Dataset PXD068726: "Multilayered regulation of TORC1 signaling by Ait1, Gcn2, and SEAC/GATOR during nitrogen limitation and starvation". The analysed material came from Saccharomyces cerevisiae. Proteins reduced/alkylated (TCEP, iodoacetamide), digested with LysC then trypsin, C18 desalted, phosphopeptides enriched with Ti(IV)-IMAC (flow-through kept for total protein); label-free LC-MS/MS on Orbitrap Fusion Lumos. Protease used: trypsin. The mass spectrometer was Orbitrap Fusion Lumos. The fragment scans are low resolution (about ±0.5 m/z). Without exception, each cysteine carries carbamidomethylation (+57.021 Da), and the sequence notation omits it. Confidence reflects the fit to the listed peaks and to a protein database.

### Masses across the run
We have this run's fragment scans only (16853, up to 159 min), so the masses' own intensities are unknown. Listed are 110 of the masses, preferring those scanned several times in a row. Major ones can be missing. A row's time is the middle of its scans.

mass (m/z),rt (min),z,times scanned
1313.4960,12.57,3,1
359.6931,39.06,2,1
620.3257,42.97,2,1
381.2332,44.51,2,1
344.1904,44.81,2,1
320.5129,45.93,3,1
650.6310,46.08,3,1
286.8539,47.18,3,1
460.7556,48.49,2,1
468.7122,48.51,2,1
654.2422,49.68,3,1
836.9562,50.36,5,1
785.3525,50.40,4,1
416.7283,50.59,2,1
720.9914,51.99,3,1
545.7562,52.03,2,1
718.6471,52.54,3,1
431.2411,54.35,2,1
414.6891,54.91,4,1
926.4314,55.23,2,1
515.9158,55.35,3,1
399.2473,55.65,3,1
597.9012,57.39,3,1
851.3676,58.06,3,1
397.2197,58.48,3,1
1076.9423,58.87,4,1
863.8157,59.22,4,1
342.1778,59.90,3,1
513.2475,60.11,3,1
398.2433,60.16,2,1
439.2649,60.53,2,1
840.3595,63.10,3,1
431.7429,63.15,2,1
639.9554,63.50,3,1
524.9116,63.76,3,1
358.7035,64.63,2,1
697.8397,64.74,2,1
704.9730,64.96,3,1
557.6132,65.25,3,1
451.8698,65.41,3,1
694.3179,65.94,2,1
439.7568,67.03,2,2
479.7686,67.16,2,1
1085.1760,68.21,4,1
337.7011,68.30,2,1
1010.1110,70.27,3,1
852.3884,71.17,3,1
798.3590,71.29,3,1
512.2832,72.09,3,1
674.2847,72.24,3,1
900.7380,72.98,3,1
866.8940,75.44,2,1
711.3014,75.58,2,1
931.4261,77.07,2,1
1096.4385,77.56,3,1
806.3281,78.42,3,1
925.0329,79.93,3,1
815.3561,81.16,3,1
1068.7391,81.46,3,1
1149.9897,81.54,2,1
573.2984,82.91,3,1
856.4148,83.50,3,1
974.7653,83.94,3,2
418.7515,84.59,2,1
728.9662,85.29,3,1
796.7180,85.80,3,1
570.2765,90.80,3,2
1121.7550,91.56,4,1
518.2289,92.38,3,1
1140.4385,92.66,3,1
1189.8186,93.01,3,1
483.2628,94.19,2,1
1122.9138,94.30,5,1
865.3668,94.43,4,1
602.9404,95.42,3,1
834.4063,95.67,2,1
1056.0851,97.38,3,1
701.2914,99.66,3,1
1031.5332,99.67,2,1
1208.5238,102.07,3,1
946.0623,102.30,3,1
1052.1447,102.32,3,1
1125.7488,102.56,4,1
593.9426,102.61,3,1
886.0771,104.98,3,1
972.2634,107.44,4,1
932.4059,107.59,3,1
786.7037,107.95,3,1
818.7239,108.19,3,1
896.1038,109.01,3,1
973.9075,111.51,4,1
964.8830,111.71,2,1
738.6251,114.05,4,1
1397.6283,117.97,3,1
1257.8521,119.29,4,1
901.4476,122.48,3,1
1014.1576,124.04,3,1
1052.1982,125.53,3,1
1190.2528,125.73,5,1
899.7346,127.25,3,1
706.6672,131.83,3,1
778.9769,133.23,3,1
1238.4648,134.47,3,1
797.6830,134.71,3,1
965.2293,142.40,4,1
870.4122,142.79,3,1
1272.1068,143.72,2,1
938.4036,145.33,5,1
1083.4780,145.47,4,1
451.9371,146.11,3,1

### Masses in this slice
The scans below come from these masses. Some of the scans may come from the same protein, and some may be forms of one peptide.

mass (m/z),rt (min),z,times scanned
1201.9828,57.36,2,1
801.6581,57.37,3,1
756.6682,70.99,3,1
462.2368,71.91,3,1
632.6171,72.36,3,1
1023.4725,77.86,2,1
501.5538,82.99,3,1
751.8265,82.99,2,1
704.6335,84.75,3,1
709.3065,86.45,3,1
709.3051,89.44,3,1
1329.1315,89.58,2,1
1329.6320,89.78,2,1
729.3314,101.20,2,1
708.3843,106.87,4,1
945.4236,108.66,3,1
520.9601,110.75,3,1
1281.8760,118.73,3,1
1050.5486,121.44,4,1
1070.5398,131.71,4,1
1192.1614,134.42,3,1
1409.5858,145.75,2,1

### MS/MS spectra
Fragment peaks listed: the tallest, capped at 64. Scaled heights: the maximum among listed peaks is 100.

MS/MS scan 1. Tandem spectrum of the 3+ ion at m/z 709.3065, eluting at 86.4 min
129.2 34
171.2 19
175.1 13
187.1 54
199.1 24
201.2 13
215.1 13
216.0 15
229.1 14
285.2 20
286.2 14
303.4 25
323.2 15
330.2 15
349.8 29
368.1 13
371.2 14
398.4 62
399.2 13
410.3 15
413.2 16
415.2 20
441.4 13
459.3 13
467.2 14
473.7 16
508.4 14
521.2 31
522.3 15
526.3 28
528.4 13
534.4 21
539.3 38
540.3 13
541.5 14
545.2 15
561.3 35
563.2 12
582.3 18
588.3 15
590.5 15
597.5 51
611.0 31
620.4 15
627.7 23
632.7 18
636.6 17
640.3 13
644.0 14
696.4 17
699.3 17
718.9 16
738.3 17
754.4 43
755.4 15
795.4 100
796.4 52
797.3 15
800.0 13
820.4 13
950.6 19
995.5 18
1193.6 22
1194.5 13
Likeliest peptide: ESIS[+79.9663]GT[+79.9663]PTPTSIPHEEQR
Confidence in the match: 40%
Could also be: ES[+79.9663]ISGT[+79.9663]PTPTSIPHEEQR (40%); ES[+79.9663]IS[+79.9663]GTPTPTSIPHEEQR (5%); something else (15%)
Too few site-determining ions to place the modification firmly.
Labelled peaks (top candidate): 175.1 y1, 561.3 y4, 349.8 y5^2, 795.4 y6, 398.4 y6^2, 995.5 y8, 1193.6 y10, 597.5 y10^2, 696.4 y12^2, 330.2 b3, 285.2 y2-H2O, 415.2 y3-NH3, 199.1 b2-H2O, 796.4 y6 iso1, 1194.5 y10 iso1

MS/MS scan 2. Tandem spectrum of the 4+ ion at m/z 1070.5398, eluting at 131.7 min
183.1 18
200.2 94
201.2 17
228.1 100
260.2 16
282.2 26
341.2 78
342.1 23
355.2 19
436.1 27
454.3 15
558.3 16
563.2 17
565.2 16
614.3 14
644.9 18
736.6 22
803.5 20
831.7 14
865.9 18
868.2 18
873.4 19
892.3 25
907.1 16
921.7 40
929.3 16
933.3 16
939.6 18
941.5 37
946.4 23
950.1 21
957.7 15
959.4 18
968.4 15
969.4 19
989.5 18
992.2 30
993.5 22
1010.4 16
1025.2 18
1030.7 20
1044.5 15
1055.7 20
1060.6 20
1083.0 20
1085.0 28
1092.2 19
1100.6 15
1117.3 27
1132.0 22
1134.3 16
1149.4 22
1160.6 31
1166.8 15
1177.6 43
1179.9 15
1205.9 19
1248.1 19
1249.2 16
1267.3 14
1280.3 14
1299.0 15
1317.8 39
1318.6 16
Likeliest peptide: NLIIDNTGLTIS[+79.9663]PPHTLSKPSIDQNIAS[+79.9663]PSTGVSNVTSTK selected as M+1
Confidence in the match: 45%
Could also be: NLIIDNTGLTISPPHTLSKPS[+79.9663]IDQNIAS[+79.9663]PSTGVSNVTSTK selected as M+1 (15%); NLIIDNTGLTISPPHTLS[+79.9663]KPSIDQNIAS[+79.9663]PSTGVSNVTSTK selected as M+1 (5%); something else (35%)
Too few site-determining ions to place the modification firmly.
Labelled peaks (top candidate): 436.1 y4, 736.6 y7, 993.5 y10, 1177.6 y12, 1092.2 y21^2, 228.1 b2, 341.2 b3, 454.3 b4, 1055.7 b10, 1160.6 y12-NH3, 1205.9 b23-H3PO4^2, 200.2 a2, 892.3 y9 or b17-H3PO4^2, 1317.8 y14-H3PO4 or b12-H2O

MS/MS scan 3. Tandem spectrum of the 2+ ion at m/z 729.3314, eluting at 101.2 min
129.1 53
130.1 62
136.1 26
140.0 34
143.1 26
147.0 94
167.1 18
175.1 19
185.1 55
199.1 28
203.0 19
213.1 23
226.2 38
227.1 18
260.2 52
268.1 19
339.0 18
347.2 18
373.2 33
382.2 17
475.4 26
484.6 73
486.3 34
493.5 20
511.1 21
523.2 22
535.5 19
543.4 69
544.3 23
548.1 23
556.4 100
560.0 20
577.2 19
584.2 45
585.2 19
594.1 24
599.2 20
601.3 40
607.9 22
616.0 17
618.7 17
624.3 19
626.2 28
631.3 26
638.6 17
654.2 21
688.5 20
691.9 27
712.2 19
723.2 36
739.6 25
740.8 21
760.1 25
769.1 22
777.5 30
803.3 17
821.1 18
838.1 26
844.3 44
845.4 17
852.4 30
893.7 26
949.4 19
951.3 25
Likeliest peptide: ETTS[+79.9663]DNEDLLIK
Confidence in the match: 45%
Could also be: ETT[+79.9663]SDNEDLLIK (35%); ET[+79.9663]TSDNEDLLIK (20%)
Too few site-determining ions to place the modification firmly.
Labelled peaks (top candidate): 147.0 y1, 260.2 y2, 373.2 y3, 486.3 y4, 601.3 y5, 844.3 y7, 129.1 y1-H2O, 203.0 a2, 845.4 y7 iso1

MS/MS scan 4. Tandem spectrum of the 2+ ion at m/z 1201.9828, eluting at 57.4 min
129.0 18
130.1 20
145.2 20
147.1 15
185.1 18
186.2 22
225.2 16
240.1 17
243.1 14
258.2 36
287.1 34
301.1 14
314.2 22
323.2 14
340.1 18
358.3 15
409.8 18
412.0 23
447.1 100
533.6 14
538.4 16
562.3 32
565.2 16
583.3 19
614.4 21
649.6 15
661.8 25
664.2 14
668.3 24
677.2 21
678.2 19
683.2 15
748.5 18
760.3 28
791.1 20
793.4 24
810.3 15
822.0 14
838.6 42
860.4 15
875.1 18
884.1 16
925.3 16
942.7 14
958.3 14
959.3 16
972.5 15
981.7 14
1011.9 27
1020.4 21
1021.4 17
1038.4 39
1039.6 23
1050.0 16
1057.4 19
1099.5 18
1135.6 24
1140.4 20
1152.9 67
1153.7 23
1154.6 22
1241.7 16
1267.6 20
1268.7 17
Likeliest peptide: TANANQTHSNIDYDT[+79.9663]DDGNEK
Confidence in the match: 99%
Labelled peaks: 147.1 y1, 447.1 y4, 562.3 y5, 677.2 y6, 287.1 b3, 358.3 b4, 838.6 b8, 925.3 b9, 1267.6 b12, 130.1 y1-NH3, 258.2 y2-H2O, 760.3 y7-H3PO4, 1038.4 y9-H3PO4, 340.1 b4-H2O, 583.3 b6-NH3, 1135.6 b11-NH3, 145.2 a2, 810.3 a8, 683.2 b7-H2O or y11^2, 1152.9 p-H3PO4^2, 1268.7 b12 iso1

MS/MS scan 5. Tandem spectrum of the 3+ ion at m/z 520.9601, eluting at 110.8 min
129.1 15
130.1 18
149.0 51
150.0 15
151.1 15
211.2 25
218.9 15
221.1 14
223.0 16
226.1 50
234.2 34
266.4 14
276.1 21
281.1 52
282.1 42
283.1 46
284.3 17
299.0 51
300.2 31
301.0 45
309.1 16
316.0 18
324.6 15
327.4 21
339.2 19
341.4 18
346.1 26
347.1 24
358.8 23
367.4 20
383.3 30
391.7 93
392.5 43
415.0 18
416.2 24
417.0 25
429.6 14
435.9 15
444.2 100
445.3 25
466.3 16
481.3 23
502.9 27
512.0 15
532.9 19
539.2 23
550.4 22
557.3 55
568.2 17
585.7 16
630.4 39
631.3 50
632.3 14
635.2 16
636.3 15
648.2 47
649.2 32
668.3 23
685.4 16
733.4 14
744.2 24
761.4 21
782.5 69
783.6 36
Likeliest peptide: QRT[+79.9663]ISLPQLPLSK
Confidence in the match: 80%
Could also be: QRTIS[+79.9663]LPQLPLSK (15%)
Too few site-determining ions to place the modification firmly.
Labelled peaks (top candidate): 234.2 y2, 444.2 y4, 557.3 y5, 685.4 y6, 782.5 y7, 391.7 y7^2, 466.3 b3, 502.9 b8^2, 481.3 b4-H3PO4, 568.2 b5-H3PO4, 648.2 b5-H2O, 341.4 b6-H3PO4^2, 445.3 y4 iso1, 783.6 y7 iso1

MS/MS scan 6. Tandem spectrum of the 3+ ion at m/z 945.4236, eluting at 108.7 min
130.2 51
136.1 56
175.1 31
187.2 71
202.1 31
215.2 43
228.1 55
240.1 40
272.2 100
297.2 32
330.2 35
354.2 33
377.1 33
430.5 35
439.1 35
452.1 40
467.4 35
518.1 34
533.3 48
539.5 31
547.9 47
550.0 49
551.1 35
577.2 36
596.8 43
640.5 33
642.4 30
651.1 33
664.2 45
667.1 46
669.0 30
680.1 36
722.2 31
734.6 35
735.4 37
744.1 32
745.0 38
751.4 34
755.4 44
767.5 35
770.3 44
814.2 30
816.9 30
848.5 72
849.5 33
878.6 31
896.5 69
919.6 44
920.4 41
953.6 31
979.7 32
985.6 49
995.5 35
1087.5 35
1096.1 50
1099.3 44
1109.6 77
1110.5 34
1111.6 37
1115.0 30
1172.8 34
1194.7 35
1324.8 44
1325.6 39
Likeliest peptide: INANHFS[+79.9663]PYSNANSQNFNESFVPR
Confidence in the match: 60%
Could also be: INANHFSPY[+79.9663]SNANSQNFNESFVPR (25%); INANHFSPYS[+79.9663]NANSQNFNESFVPR (10%)
Too few site-determining ions to place the modification firmly.
Labelled peaks (top candidate): 175.1 y1, 272.2 y2, 518.1 y4, 734.6 y6, 848.5 y7, 995.5 y8, 1109.6 y9, 1324.8 y11, 755.4 y13^2, 228.1 b2, 136.1 Y immonium, 849.5 y7 iso1, 1110.5 y9 iso1

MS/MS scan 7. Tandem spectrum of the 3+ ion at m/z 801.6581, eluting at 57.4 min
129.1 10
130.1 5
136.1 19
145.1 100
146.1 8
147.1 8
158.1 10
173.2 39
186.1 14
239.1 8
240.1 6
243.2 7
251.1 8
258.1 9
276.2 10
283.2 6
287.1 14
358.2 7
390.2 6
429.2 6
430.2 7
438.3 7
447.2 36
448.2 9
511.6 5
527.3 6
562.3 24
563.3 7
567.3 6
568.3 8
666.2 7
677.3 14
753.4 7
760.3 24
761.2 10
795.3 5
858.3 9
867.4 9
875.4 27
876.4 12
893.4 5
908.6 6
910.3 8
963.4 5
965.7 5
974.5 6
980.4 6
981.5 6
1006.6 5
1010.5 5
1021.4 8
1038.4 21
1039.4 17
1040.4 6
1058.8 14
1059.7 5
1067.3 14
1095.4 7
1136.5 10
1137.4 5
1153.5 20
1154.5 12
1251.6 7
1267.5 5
The same neutral mass as scan 4, at another charge and at about the same time. The peaks in common include that scan's b3, b4, b12, y4, y5 and y6.
Likeliest peptide: TANANQTHSNIDYDT[+79.9663]DDGNEK
Confidence in the match: 98%
Labelled peaks: 276.2 y2, 390.2 y3, 447.2 y4, 562.3 y5, 677.3 y6, 858.3 y7, 1136.5 y9, 1058.8 y18^2, 173.2 b2, 287.1 b3, 358.2 b4, 1267.5 b12, 129.1 y1-H2O, 258.1 y2-H2O, 429.2 y4-H2O, 760.3 y7-H3PO4, 875.4 y8-H3PO4, 438.3 y8-H3PO4^2, 1038.4 y9-H3PO4, 1153.5 y10-H3PO4, 893.4 y15-H2O^2, 974.5 y17-H3PO4^2, 145.1 a2, 136.1 Y immonium, 448.2 y4 iso1, 563.3 y5 iso1, 761.2 y7-H3PO4 iso1, 876.4 y8-H3PO4 iso1, 1137.4 y9 iso1, 1154.5 y10-H3PO4 iso1

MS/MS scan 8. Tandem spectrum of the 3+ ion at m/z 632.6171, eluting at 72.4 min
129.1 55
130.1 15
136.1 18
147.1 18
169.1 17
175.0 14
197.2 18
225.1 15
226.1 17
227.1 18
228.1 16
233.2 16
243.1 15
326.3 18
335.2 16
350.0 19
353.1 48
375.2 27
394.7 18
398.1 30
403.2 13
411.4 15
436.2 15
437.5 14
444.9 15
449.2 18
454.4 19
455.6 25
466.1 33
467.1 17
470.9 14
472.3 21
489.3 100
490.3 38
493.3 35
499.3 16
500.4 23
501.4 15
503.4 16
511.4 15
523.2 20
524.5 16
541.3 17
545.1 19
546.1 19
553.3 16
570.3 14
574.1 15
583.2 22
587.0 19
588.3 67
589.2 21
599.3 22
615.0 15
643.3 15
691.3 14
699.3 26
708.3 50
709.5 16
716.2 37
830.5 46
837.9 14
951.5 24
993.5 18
Likeliest peptide: SQHIGQGPYNQVNMS[+79.9663]R
Confidence in the match: 99%
Labelled peaks: 175.0 y1, 587.0 y4, 353.1 b3, 466.1 b4, 523.2 b5, 326.3 b6^2, 708.3 b7, 403.2 b8^2, 375.2 y3-H3PO4, 489.3 y4-H3PO4, 588.3 y5-H3PO4, 830.5 y7-H3PO4, 449.2 b4-NH3, 691.3 b7-NH3, 716.2 y12^2 or y6-H3PO4, 136.1 Y immonium, 490.3 y4-H3PO4 iso1, 589.2 y5-H3PO4 iso1, 709.5 b7 iso1

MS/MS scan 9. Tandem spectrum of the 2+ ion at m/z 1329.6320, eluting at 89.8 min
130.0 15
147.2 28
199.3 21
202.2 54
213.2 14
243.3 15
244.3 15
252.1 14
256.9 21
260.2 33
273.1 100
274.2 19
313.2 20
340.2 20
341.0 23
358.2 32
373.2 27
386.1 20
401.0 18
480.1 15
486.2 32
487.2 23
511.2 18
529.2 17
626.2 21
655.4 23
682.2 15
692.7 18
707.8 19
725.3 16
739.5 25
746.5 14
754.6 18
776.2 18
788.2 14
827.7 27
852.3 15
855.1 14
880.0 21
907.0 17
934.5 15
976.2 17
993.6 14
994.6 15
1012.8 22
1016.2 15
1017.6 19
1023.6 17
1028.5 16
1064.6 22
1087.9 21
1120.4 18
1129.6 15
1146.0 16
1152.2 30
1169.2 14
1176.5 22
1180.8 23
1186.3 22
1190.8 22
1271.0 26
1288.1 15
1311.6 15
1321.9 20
Likeliest peptide: SNAIGAQTQSNKETTS[+79.9663]DNEDLLIK selected as M+1
Confidence in the match: 45%
Could also be: SNAIGAQTQSNKETT[+79.9663]SDNEDLLIK selected as M+1 (15%); SNAIGAQTQSNKET[+79.9663]TSDNEDLLIK selected as M+1 (15%); SNAIGAQT[+79.9663]QSNKETTSDNEDLLIK selected as M+1 (5%); something else (20%)
Too few site-determining ions to place the modification firmly.
Labelled peaks (top candidate): 147.2 y1, 260.2 y2, 373.2 y3, 486.2 y4, 202.2 b2, 273.1 b3, 386.1 b4, 130.0 y1-NH3, 1028.5 y9-H3PO4, 1129.6 y10-H3PO4, 1023.6 y18-H3PO4^2, 725.3 b8-H2O, 358.2 a4, 1311.6 b13-H2O or y11-NH3

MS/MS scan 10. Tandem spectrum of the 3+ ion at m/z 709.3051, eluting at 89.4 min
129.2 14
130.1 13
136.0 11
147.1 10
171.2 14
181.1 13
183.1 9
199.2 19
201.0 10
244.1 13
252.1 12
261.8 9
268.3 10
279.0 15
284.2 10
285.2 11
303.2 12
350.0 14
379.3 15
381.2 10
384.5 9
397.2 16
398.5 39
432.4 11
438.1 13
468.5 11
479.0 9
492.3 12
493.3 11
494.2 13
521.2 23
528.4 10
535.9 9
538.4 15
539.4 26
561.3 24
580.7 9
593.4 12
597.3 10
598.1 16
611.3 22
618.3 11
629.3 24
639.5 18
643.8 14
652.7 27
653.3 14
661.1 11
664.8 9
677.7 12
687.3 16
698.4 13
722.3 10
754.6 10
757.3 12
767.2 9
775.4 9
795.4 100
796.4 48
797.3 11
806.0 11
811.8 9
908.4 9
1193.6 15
Likeliest peptide: ES[+79.9663]IS[+79.9663]GTPTPTSIPHEEQR
Confidence in the match: 65%
Could also be: ES[+79.9663]ISGT[+79.9663]PTPTSIPHEEQR (10%); ESISGT[+79.9663]PT[+79.9663]PTSIPHEEQR (10%); ES[+79.9663]ISGTPT[+79.9663]PTSIPHEEQR (5%)
Too few site-determining ions to place the modification firmly.
Labelled peaks (top candidate): 303.2 y2, 561.3 y4, 698.4 y5, 795.4 y6, 908.4 y7, 1193.6 y10, 597.3 y10^2, 775.4 y14^2, 285.2 y2-H2O, 199.2 b2-H3PO4, 279.0 b2-H2O, 398.5 y10^3 or y6^2, 432.4 y3 or y11^3, 796.4 y6 iso1

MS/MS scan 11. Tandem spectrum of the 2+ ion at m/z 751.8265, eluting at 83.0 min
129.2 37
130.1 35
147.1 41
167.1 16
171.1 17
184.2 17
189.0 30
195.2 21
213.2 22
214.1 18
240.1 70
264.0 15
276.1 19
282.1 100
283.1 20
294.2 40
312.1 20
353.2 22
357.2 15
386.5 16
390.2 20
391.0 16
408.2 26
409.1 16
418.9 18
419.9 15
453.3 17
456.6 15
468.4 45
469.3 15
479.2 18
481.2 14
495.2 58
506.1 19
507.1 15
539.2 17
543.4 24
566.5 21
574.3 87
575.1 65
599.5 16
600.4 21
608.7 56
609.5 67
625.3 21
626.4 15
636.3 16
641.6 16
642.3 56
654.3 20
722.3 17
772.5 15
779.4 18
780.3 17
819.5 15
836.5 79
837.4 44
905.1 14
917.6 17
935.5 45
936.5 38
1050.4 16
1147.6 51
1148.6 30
Likeliest peptide: STS[+79.9663]PDVGHFSNFK
Confidence in the match: 98%
Labelled peaks: 147.1 y1, 294.2 y2, 408.2 y3, 495.2 y4, 642.3 y5, 779.4 y6, 836.5 y7, 418.9 y7^2, 935.5 y8, 468.4 y8^2, 1050.4 y9, 1147.6 y10, 574.3 y10^2, 189.0 b2, 129.2 y1-H2O, 276.1 y2-H2O, 625.3 y5-NH3, 171.1 b2-H2O, 390.2 y3-H2O or y6^2, 837.4 y7 iso1, 1148.6 y10 iso1

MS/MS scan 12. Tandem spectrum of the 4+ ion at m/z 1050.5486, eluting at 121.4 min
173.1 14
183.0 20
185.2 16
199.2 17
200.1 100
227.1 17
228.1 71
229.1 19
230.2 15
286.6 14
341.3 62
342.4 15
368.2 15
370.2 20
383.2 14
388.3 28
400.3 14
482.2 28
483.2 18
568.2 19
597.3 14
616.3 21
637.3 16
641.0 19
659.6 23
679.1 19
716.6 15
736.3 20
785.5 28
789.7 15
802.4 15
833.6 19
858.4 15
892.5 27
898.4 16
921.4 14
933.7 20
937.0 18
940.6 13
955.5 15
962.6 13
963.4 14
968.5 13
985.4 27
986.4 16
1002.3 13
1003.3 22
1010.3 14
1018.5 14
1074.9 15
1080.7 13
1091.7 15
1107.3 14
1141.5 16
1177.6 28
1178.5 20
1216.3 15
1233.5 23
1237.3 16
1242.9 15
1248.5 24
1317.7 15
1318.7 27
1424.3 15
Likeliest peptide: NLIIDNTGLTISPPHTLSKPSIDQNIAS[+79.9663]PSTGVSNVTSTK selected as M+1
Confidence in the match: 40%
Could also be: NLIIDNTGLTIS[+79.9663]PPHTLSKPSIDQNIASPSTGVSNVTSTK selected as M+1 (25%); NLIIDNT[+79.9663]GLTISPPHTLSKPSIDQNIASPSTGVSNVTSTK selected as M+1 (10%); NLIIDNTGLT[+79.9663]ISPPHTLSKPSIDQNIASPSTGVSNVTSTK selected as M+1 (5%); something else (20%)
Too few site-determining ions to place the modification firmly.
Labelled peaks (top candidate): 736.3 y7, 892.5 y9, 1177.6 y12, 228.1 b2, 341.3 b3, 1317.7 y14-H3PO4, 1107.3 y22-H3PO4^2, 200.1 a2, 1178.5 y12 iso1

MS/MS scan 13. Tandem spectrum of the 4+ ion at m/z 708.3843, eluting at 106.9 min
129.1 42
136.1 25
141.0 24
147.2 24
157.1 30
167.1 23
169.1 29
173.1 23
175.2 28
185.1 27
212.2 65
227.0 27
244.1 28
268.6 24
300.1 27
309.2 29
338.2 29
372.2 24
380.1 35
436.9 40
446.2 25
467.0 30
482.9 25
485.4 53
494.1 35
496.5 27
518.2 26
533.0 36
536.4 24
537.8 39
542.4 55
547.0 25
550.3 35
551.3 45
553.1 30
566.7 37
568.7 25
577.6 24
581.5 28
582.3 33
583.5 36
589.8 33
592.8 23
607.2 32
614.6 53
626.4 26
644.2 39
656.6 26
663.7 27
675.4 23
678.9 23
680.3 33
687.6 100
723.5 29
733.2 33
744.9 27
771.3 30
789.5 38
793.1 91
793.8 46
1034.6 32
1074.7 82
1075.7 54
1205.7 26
Likeliest peptide: ESKGT[+79.9663]PPLNQLPNPAMPLLHRPTLK selected as M+1
Confidence in the match: 50%
Could also be: ES[+79.9663]KGTPPLNQLPNPAMPLLHRPTLK selected as M+1 (45%)
Too few site-determining ions to place the modification firmly.
Labelled peaks (top candidate): 147.2 y1, 614.6 y5, 1074.7 y9, 1205.7 y10, 687.6 y12^2, 793.1 y14^2, 173.1 b3^2, 680.3 b6, 129.1 y1-H2O, 485.4 b5-H3PO4, 582.3 b6-H3PO4, 1034.6 b10-H3PO4, 518.2 b10-H3PO4^2, 566.7 b10^2 or y15^3

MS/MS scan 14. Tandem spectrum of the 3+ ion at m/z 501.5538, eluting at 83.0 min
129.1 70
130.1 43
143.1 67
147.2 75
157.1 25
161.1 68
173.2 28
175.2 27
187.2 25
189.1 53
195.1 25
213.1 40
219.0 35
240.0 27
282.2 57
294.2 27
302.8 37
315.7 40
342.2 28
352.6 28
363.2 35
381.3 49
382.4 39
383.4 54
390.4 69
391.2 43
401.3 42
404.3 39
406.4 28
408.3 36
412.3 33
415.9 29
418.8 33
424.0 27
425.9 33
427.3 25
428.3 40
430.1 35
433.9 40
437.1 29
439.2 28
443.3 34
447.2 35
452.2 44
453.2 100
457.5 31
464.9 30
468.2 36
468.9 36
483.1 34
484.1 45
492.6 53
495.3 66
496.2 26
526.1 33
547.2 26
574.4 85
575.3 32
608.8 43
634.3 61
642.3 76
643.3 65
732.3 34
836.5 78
Same neutral mass as scan 11, at another charge and at about the same time. The peaks in common include scan 11's y1, y2, y3, y4, y5, y7, y7^2 and y10^2.
Likeliest peptide: STS[+79.9663]PDVGHFSNFK
Confidence in the match: 98%
Labelled peaks: 147.2 y1, 294.2 y2, 408.3 y3, 495.3 y4, 642.3 y5, 390.4 y6^2, 836.5 y7, 418.8 y7^2, 526.1 y9^2, 574.4 y10^2, 439.2 y11^3, 189.1 b2, 453.2 b4, 129.1 y1-H2O, 161.1 a2, 468.9 p-H3PO4^3, 496.2 y4 iso1

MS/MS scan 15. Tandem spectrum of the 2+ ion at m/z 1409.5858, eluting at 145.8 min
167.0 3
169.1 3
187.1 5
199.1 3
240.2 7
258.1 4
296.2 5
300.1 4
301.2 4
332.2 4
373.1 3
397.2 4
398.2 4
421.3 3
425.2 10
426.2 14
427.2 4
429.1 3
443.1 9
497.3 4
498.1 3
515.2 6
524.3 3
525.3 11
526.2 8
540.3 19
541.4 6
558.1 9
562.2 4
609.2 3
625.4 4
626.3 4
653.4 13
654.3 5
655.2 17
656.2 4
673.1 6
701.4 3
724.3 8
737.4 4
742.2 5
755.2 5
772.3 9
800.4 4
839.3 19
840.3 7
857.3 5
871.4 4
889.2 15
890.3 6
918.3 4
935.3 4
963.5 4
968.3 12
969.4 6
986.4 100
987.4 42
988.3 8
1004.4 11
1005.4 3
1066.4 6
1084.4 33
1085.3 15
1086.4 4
Likeliest peptide: DVANDQEYFKPAAWVPPTEDDS[+79.9663]DE
Confidence in the match: 45%
Could also be: DVANDQEYFKPAAWVPPT[+79.9663]EDDSDE (45%)
Too few site-determining ions to place the modification firmly.
Labelled peaks (top candidate): 1084.4 y9, 515.2 b5, 772.3 b7, 935.3 b8, 332.2 y3-H3PO4, 562.2 y5-H3PO4, 889.2 y8-H3PO4, 986.4 y9-H3PO4, 1066.4 y9-H2O, 497.3 b5-H2O, 625.4 b6-H2O, 626.3 b6-NH3, 755.2 b7-NH3, 918.3 b8-NH3, 187.1 a2, 258.1 a3

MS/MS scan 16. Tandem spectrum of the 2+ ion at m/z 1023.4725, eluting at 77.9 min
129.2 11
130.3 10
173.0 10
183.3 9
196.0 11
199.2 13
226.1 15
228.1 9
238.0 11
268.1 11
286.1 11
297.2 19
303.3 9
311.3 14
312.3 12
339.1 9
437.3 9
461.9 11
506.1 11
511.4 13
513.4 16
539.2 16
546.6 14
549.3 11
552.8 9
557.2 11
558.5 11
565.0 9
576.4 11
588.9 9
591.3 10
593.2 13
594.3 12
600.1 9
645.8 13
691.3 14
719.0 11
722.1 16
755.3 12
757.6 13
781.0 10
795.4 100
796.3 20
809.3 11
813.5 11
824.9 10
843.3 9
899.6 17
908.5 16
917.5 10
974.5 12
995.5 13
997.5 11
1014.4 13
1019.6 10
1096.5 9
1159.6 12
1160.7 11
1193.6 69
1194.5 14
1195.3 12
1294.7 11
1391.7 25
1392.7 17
Likeliest peptide: ES[+79.9663]ISGTPTPTSIPHEEQR
Confidence in the match: 50%
Could also be: ESISGT[+79.9663]PTPTSIPHEEQR (30%); ESIS[+79.9663]GTPTPTSIPHEEQR (15%)
Too few site-determining ions to place the modification firmly.
Labelled peaks (top candidate): 303.3 y2, 795.4 y6, 908.5 y7, 995.5 y8, 1096.5 y9, 1193.6 y10, 1294.7 y11, 1391.7 y12, 286.1 y2-NH3, 199.2 b2-H3PO4, 557.2 b6-H3PO4, 974.5 p-H3PO4^2, 1014.4 p-H2O^2, 796.3 y6 iso1, 1194.5 y10 iso1, 1392.7 y12 iso1

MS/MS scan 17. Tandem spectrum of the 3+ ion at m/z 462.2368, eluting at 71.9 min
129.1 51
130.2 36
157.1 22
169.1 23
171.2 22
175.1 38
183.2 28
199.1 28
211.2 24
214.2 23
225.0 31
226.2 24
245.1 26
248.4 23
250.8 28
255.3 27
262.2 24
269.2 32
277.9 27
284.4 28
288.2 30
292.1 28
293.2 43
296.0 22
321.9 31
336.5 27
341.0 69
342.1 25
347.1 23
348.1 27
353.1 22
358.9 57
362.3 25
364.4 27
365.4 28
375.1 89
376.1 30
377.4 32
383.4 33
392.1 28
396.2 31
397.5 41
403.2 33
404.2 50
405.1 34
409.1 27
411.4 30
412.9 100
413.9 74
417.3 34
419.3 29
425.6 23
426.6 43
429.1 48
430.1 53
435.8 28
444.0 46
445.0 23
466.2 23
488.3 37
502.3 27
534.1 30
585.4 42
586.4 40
Likeliest peptide: SKS[+79.9663]SGVSSPLLSR
Confidence in the match: 25%
Could also be: SKSS[+79.9663]GVSSPLLSR (20%); SKSSGVS[+79.9663]SPLLSR (20%); S[+79.9663]KSSGVSSPLLSR (20%); something else (15%)
Too few site-determining ions to place the modification firmly.
Labelled peaks (top candidate): 175.1 y1, 262.2 y2, 488.3 y4, 585.4 y5, 502.3 y10^2, 157.1 y1-H2O, 199.1 b2-NH3, 245.1 y2-NH3 or y4^2

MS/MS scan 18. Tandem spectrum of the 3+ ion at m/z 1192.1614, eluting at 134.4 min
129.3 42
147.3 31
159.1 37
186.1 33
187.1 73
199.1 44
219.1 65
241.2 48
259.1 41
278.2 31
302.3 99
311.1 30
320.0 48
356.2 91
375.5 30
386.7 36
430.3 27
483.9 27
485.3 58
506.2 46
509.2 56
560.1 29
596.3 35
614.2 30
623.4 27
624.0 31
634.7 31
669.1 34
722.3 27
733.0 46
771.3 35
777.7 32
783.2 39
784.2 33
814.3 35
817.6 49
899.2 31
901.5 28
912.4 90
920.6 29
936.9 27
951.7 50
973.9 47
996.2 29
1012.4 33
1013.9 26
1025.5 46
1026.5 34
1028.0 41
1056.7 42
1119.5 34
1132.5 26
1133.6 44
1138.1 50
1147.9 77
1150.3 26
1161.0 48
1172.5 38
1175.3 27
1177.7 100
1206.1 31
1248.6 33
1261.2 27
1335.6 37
Likeliest peptide: DAVTEGKSLEGDLT[+79.9663]PEEEEEYFIECDDDMK selected as M+1
Confidence in the match: 75%
Could also be: DAVT[+79.9663]EGKSLEGDLTPEEEEEYFIECDDDMK selected as M+1 (10%); DAVTEGKS[+79.9663]LEGDLTPEEEEEYFIECDDDMK selected as M+1 (5%)
Too few site-determining ions to place the modification firmly.
Labelled peaks (top candidate): 147.3 y1, 278.2 y2, 623.4 y5, 783.2 y6, 912.4 y7, 1025.5 y8, 1172.5 y9, 1335.6 y10, 187.1 b2, 901.5 b9, 159.1 a2, 1026.5 y8 iso1

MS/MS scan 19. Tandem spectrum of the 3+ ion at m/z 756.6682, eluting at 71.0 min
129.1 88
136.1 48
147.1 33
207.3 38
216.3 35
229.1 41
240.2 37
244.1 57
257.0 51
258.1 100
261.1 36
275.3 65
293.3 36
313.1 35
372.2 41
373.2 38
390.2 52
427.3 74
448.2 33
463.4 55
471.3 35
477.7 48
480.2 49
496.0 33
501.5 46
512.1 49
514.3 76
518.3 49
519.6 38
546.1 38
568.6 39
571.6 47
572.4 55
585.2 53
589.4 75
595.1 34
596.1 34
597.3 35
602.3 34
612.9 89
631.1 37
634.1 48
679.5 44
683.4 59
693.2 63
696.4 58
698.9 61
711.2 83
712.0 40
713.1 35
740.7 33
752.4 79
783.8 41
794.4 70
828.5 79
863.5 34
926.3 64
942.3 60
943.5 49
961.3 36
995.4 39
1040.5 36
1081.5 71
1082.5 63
Likeliest peptide: RSNS[+79.9663]SVTNNFSNQYAQDQK
Confidence in the match: 60%
Could also be: RS[+79.9663]NSSVTNNFSNQYAQDQK (30%)
Too few site-determining ions to place the modification firmly.
Labelled peaks (top candidate): 147.1 y1, 275.3 y2, 390.2 y3, 518.3 y4, 589.4 y5, 752.4 y6, 1081.5 y9, 244.1 b2, 711.2 b6, 926.3 b8, 1040.5 b9, 129.1 a1 or y1-H2O, 136.1 Y immonium, 712.0 b6 iso1

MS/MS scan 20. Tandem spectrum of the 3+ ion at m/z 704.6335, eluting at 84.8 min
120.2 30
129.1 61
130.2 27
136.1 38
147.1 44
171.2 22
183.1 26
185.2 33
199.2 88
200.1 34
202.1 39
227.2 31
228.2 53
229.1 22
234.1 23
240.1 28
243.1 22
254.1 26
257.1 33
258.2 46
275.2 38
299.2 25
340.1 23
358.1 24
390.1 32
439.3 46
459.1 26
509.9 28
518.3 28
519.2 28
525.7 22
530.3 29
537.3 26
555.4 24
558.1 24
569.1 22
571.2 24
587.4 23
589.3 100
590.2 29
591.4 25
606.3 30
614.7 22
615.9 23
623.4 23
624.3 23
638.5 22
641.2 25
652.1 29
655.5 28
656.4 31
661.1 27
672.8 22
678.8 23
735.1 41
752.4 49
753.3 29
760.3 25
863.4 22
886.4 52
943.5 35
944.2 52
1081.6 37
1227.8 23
Likeliest peptide: SNS[+79.9663]SVTNNFSNQYAQDQK
Confidence in the match: 70%
Could also be: SNSS[+79.9663]VTNNFSNQYAQDQK (20%); S[+79.9663]NSSVTNNFSNQYAQDQK (5%)
Too few site-determining ions to place the modification firmly.
Labelled peaks (top candidate): 147.1 y1, 275.2 y2, 390.1 y3, 518.3 y4, 589.3 y5, 752.4 y6, 1081.6 y9, 614.7 y10^2, 202.1 b2, 129.1 y1-H2O, 258.2 y2-NH3, 571.2 y5-H2O, 358.1 b4-H3PO4, 537.3 b5-H2O, 863.4 y7-NH3 or y15-H2O^2, 120.2 F immonium, 136.1 Y immonium, 590.2 y5 iso1

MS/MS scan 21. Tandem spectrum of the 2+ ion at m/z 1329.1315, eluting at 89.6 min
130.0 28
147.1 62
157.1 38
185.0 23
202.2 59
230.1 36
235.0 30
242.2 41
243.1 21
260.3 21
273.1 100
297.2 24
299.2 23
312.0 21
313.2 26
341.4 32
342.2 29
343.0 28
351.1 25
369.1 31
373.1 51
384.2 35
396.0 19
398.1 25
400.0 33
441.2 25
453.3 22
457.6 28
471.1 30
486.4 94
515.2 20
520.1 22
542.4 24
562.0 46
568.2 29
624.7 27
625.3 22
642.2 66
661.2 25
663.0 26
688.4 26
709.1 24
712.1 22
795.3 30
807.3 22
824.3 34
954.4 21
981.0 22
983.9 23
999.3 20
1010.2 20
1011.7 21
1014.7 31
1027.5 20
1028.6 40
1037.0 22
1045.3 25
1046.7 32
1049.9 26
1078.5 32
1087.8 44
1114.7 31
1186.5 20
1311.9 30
Likeliest peptide: SNAIGAQTQSNKET[+79.9663]TSDNEDLLIK
Confidence in the match: 35%
Could also be: SNAIGAQTQSNKETT[+79.9663]SDNEDLLIK (30%); SNAIGAQTQSNKETTS[+79.9663]DNEDLLIK (15%); SNAIGAQTQS[+79.9663]NKETTSDNEDLLIK (5%); something else (15%)
Too few site-determining ions to place the modification firmly.
Labelled peaks (top candidate): 147.1 y1, 260.3 y2, 373.1 y3, 486.4 y4, 1046.7 y9, 202.2 b2, 273.1 b3, 642.2 b7, 242.2 y2-H2O, 1087.8 y20-H3PO4^2, 185.0 b2-NH3, 369.1 b4-NH3, 625.3 b7-NH3

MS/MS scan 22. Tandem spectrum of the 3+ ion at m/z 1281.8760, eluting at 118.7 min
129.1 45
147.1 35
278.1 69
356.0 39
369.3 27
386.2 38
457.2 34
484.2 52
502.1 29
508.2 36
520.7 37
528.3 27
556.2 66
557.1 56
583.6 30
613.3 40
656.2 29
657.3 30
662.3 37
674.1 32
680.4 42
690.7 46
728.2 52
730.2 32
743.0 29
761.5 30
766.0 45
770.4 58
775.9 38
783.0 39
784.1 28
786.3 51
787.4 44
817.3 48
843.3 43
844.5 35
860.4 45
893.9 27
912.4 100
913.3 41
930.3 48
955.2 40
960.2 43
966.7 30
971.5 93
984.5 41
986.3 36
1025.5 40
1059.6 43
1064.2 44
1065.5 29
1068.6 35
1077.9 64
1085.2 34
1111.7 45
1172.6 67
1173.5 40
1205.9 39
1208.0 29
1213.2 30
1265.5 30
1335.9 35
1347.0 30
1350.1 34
Likeliest peptide: NRDAVTEGKS[+79.9663]LEGDLTPEEEEEYFIECDDDMK
Confidence in the match: 85%
Could also be: NRDAVTEGKSLEGDLT[+79.9663]PEEEEEYFIECDDDMK (10%)
Too few site-determining ions to place the modification firmly.
Labelled peaks (top candidate): 147.1 y1, 278.1 y2, 508.2 y4, 912.4 y7, 1025.5 y8, 386.2 b3, 457.2 b4, 556.2 b5, 657.3 b6, 786.3 b7, 843.3 b8, 971.5 b9, 129.1 y1-H2O, 583.6 b16-H2O^3, 528.3 a5, 913.3 y7 iso1

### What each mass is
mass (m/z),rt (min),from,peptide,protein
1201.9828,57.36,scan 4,TANANQTHSNIDYDT[+79.9663]DDGNEK,BUD22
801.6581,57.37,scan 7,TANANQTHSNIDYDT[+79.9663]DDGNEK,BUD22
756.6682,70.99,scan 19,RSNS[+79.9663]SVTNNFSNQYAQDQK (site uncertain),MPT5
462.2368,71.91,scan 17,SKS[+79.9663]SGVSSPLLSR (site uncertain),RPH1
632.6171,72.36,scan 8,SQHIGQGPYNQVNMS[+79.9663]R,MPT5
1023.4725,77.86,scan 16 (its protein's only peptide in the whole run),ES[+79.9663]ISGTPTPTSIPHEEQR (site uncertain),YPR172W (rests on one peptide)
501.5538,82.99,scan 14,STS[+79.9663]PDVGHFSNFK,RPH1
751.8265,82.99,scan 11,STS[+79.9663]PDVGHFSNFK,RPH1
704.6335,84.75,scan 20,SNS[+79.9663]SVTNNFSNQYAQDQK (site uncertain),MPT5
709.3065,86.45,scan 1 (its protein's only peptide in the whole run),ESIS[+79.9663]GT[+79.9663]PTPTSIPHEEQR (site uncertain),YPR172W (rests on one peptide)
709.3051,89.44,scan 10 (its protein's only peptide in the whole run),ES[+79.9663]IS[+79.9663]GTPTPTSIPHEEQR (site uncertain),YPR172W (rests on one peptide)
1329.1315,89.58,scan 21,SNAIGAQTQSNKET[+79.9663]TSDNEDLLIK (site uncertain),BUD22
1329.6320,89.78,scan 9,SNAIGAQTQSNKETTS[+79.9663]DNEDLLIK selected as M+1 (site uncertain),BUD22
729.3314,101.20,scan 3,ETTS[+79.9663]DNEDLLIK (site uncertain),BUD22
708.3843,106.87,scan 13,ESKGT[+79.9663]PPLNQLPNPAMPLLHRPTLK selected as M+1 (site uncertain),RPH1
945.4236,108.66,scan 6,INANHFS[+79.9663]PYSNANSQNFNESFVPR (site uncertain),MPT5
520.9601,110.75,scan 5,QRT[+79.9663]ISLPQLPLSK (site uncertain),KNS1
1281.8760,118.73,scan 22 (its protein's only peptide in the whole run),NRDAVTEGKS[+79.9663]LEGDLTPEEEEEYFIECDDDMK (site uncertain),SXM1 (rests on one peptide)
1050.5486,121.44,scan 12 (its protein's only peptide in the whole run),NLIIDNTGLTISPPHTLSKPSIDQNIAS[+79.9663]PSTGVSNVTSTK selected as M+1 (only a guess),"ECM22, if the peptide is right (rests on one peptide)"
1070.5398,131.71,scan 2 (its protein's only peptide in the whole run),NLIIDNTGLTIS[+79.9663]PPHTLSKPSIDQNIAS[+79.9663]PSTGVSNVTSTK selected as M+1 (only a guess),"ECM22, if the peptide is right (rests on one peptide)"
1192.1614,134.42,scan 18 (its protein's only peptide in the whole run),DAVTEGKSLEGDLT[+79.9663]PEEEEEYFIECDDDMK selected as M+1 (site uncertain),SXM1 (rests on one peptide)
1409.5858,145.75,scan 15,DVANDQEYFKPAAWVPPTEDDS[+79.9663]DE (site uncertain),DPH5

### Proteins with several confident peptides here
- Scans 3, 4, 7, 9 and 21: 3 peptides of Bud site selection protein 22 (BUD22, Q04347). These scans cover residues 243-263 and 270-293 of its 519 residues.
- Scans 6, 8, 19 and 20: 4 peptides of Suppressor protein MPT5 (MPT5, P39016). These scans cover residues 671-689, 779-802 and 820-835 of its 859 residues.
- Scans 11, 13, 14 and 17: 3 peptides of DNA damage-responsive transcriptional repressor RPH1 (RPH1, P39956). These scans cover residues 377-401 and 410-435 of its 796 residues.
- Scans 18 and 22: 2 peptides of Importin beta SMX1 (SXM1, Q04175). These scans cover residues 860-891 of its 944 residues.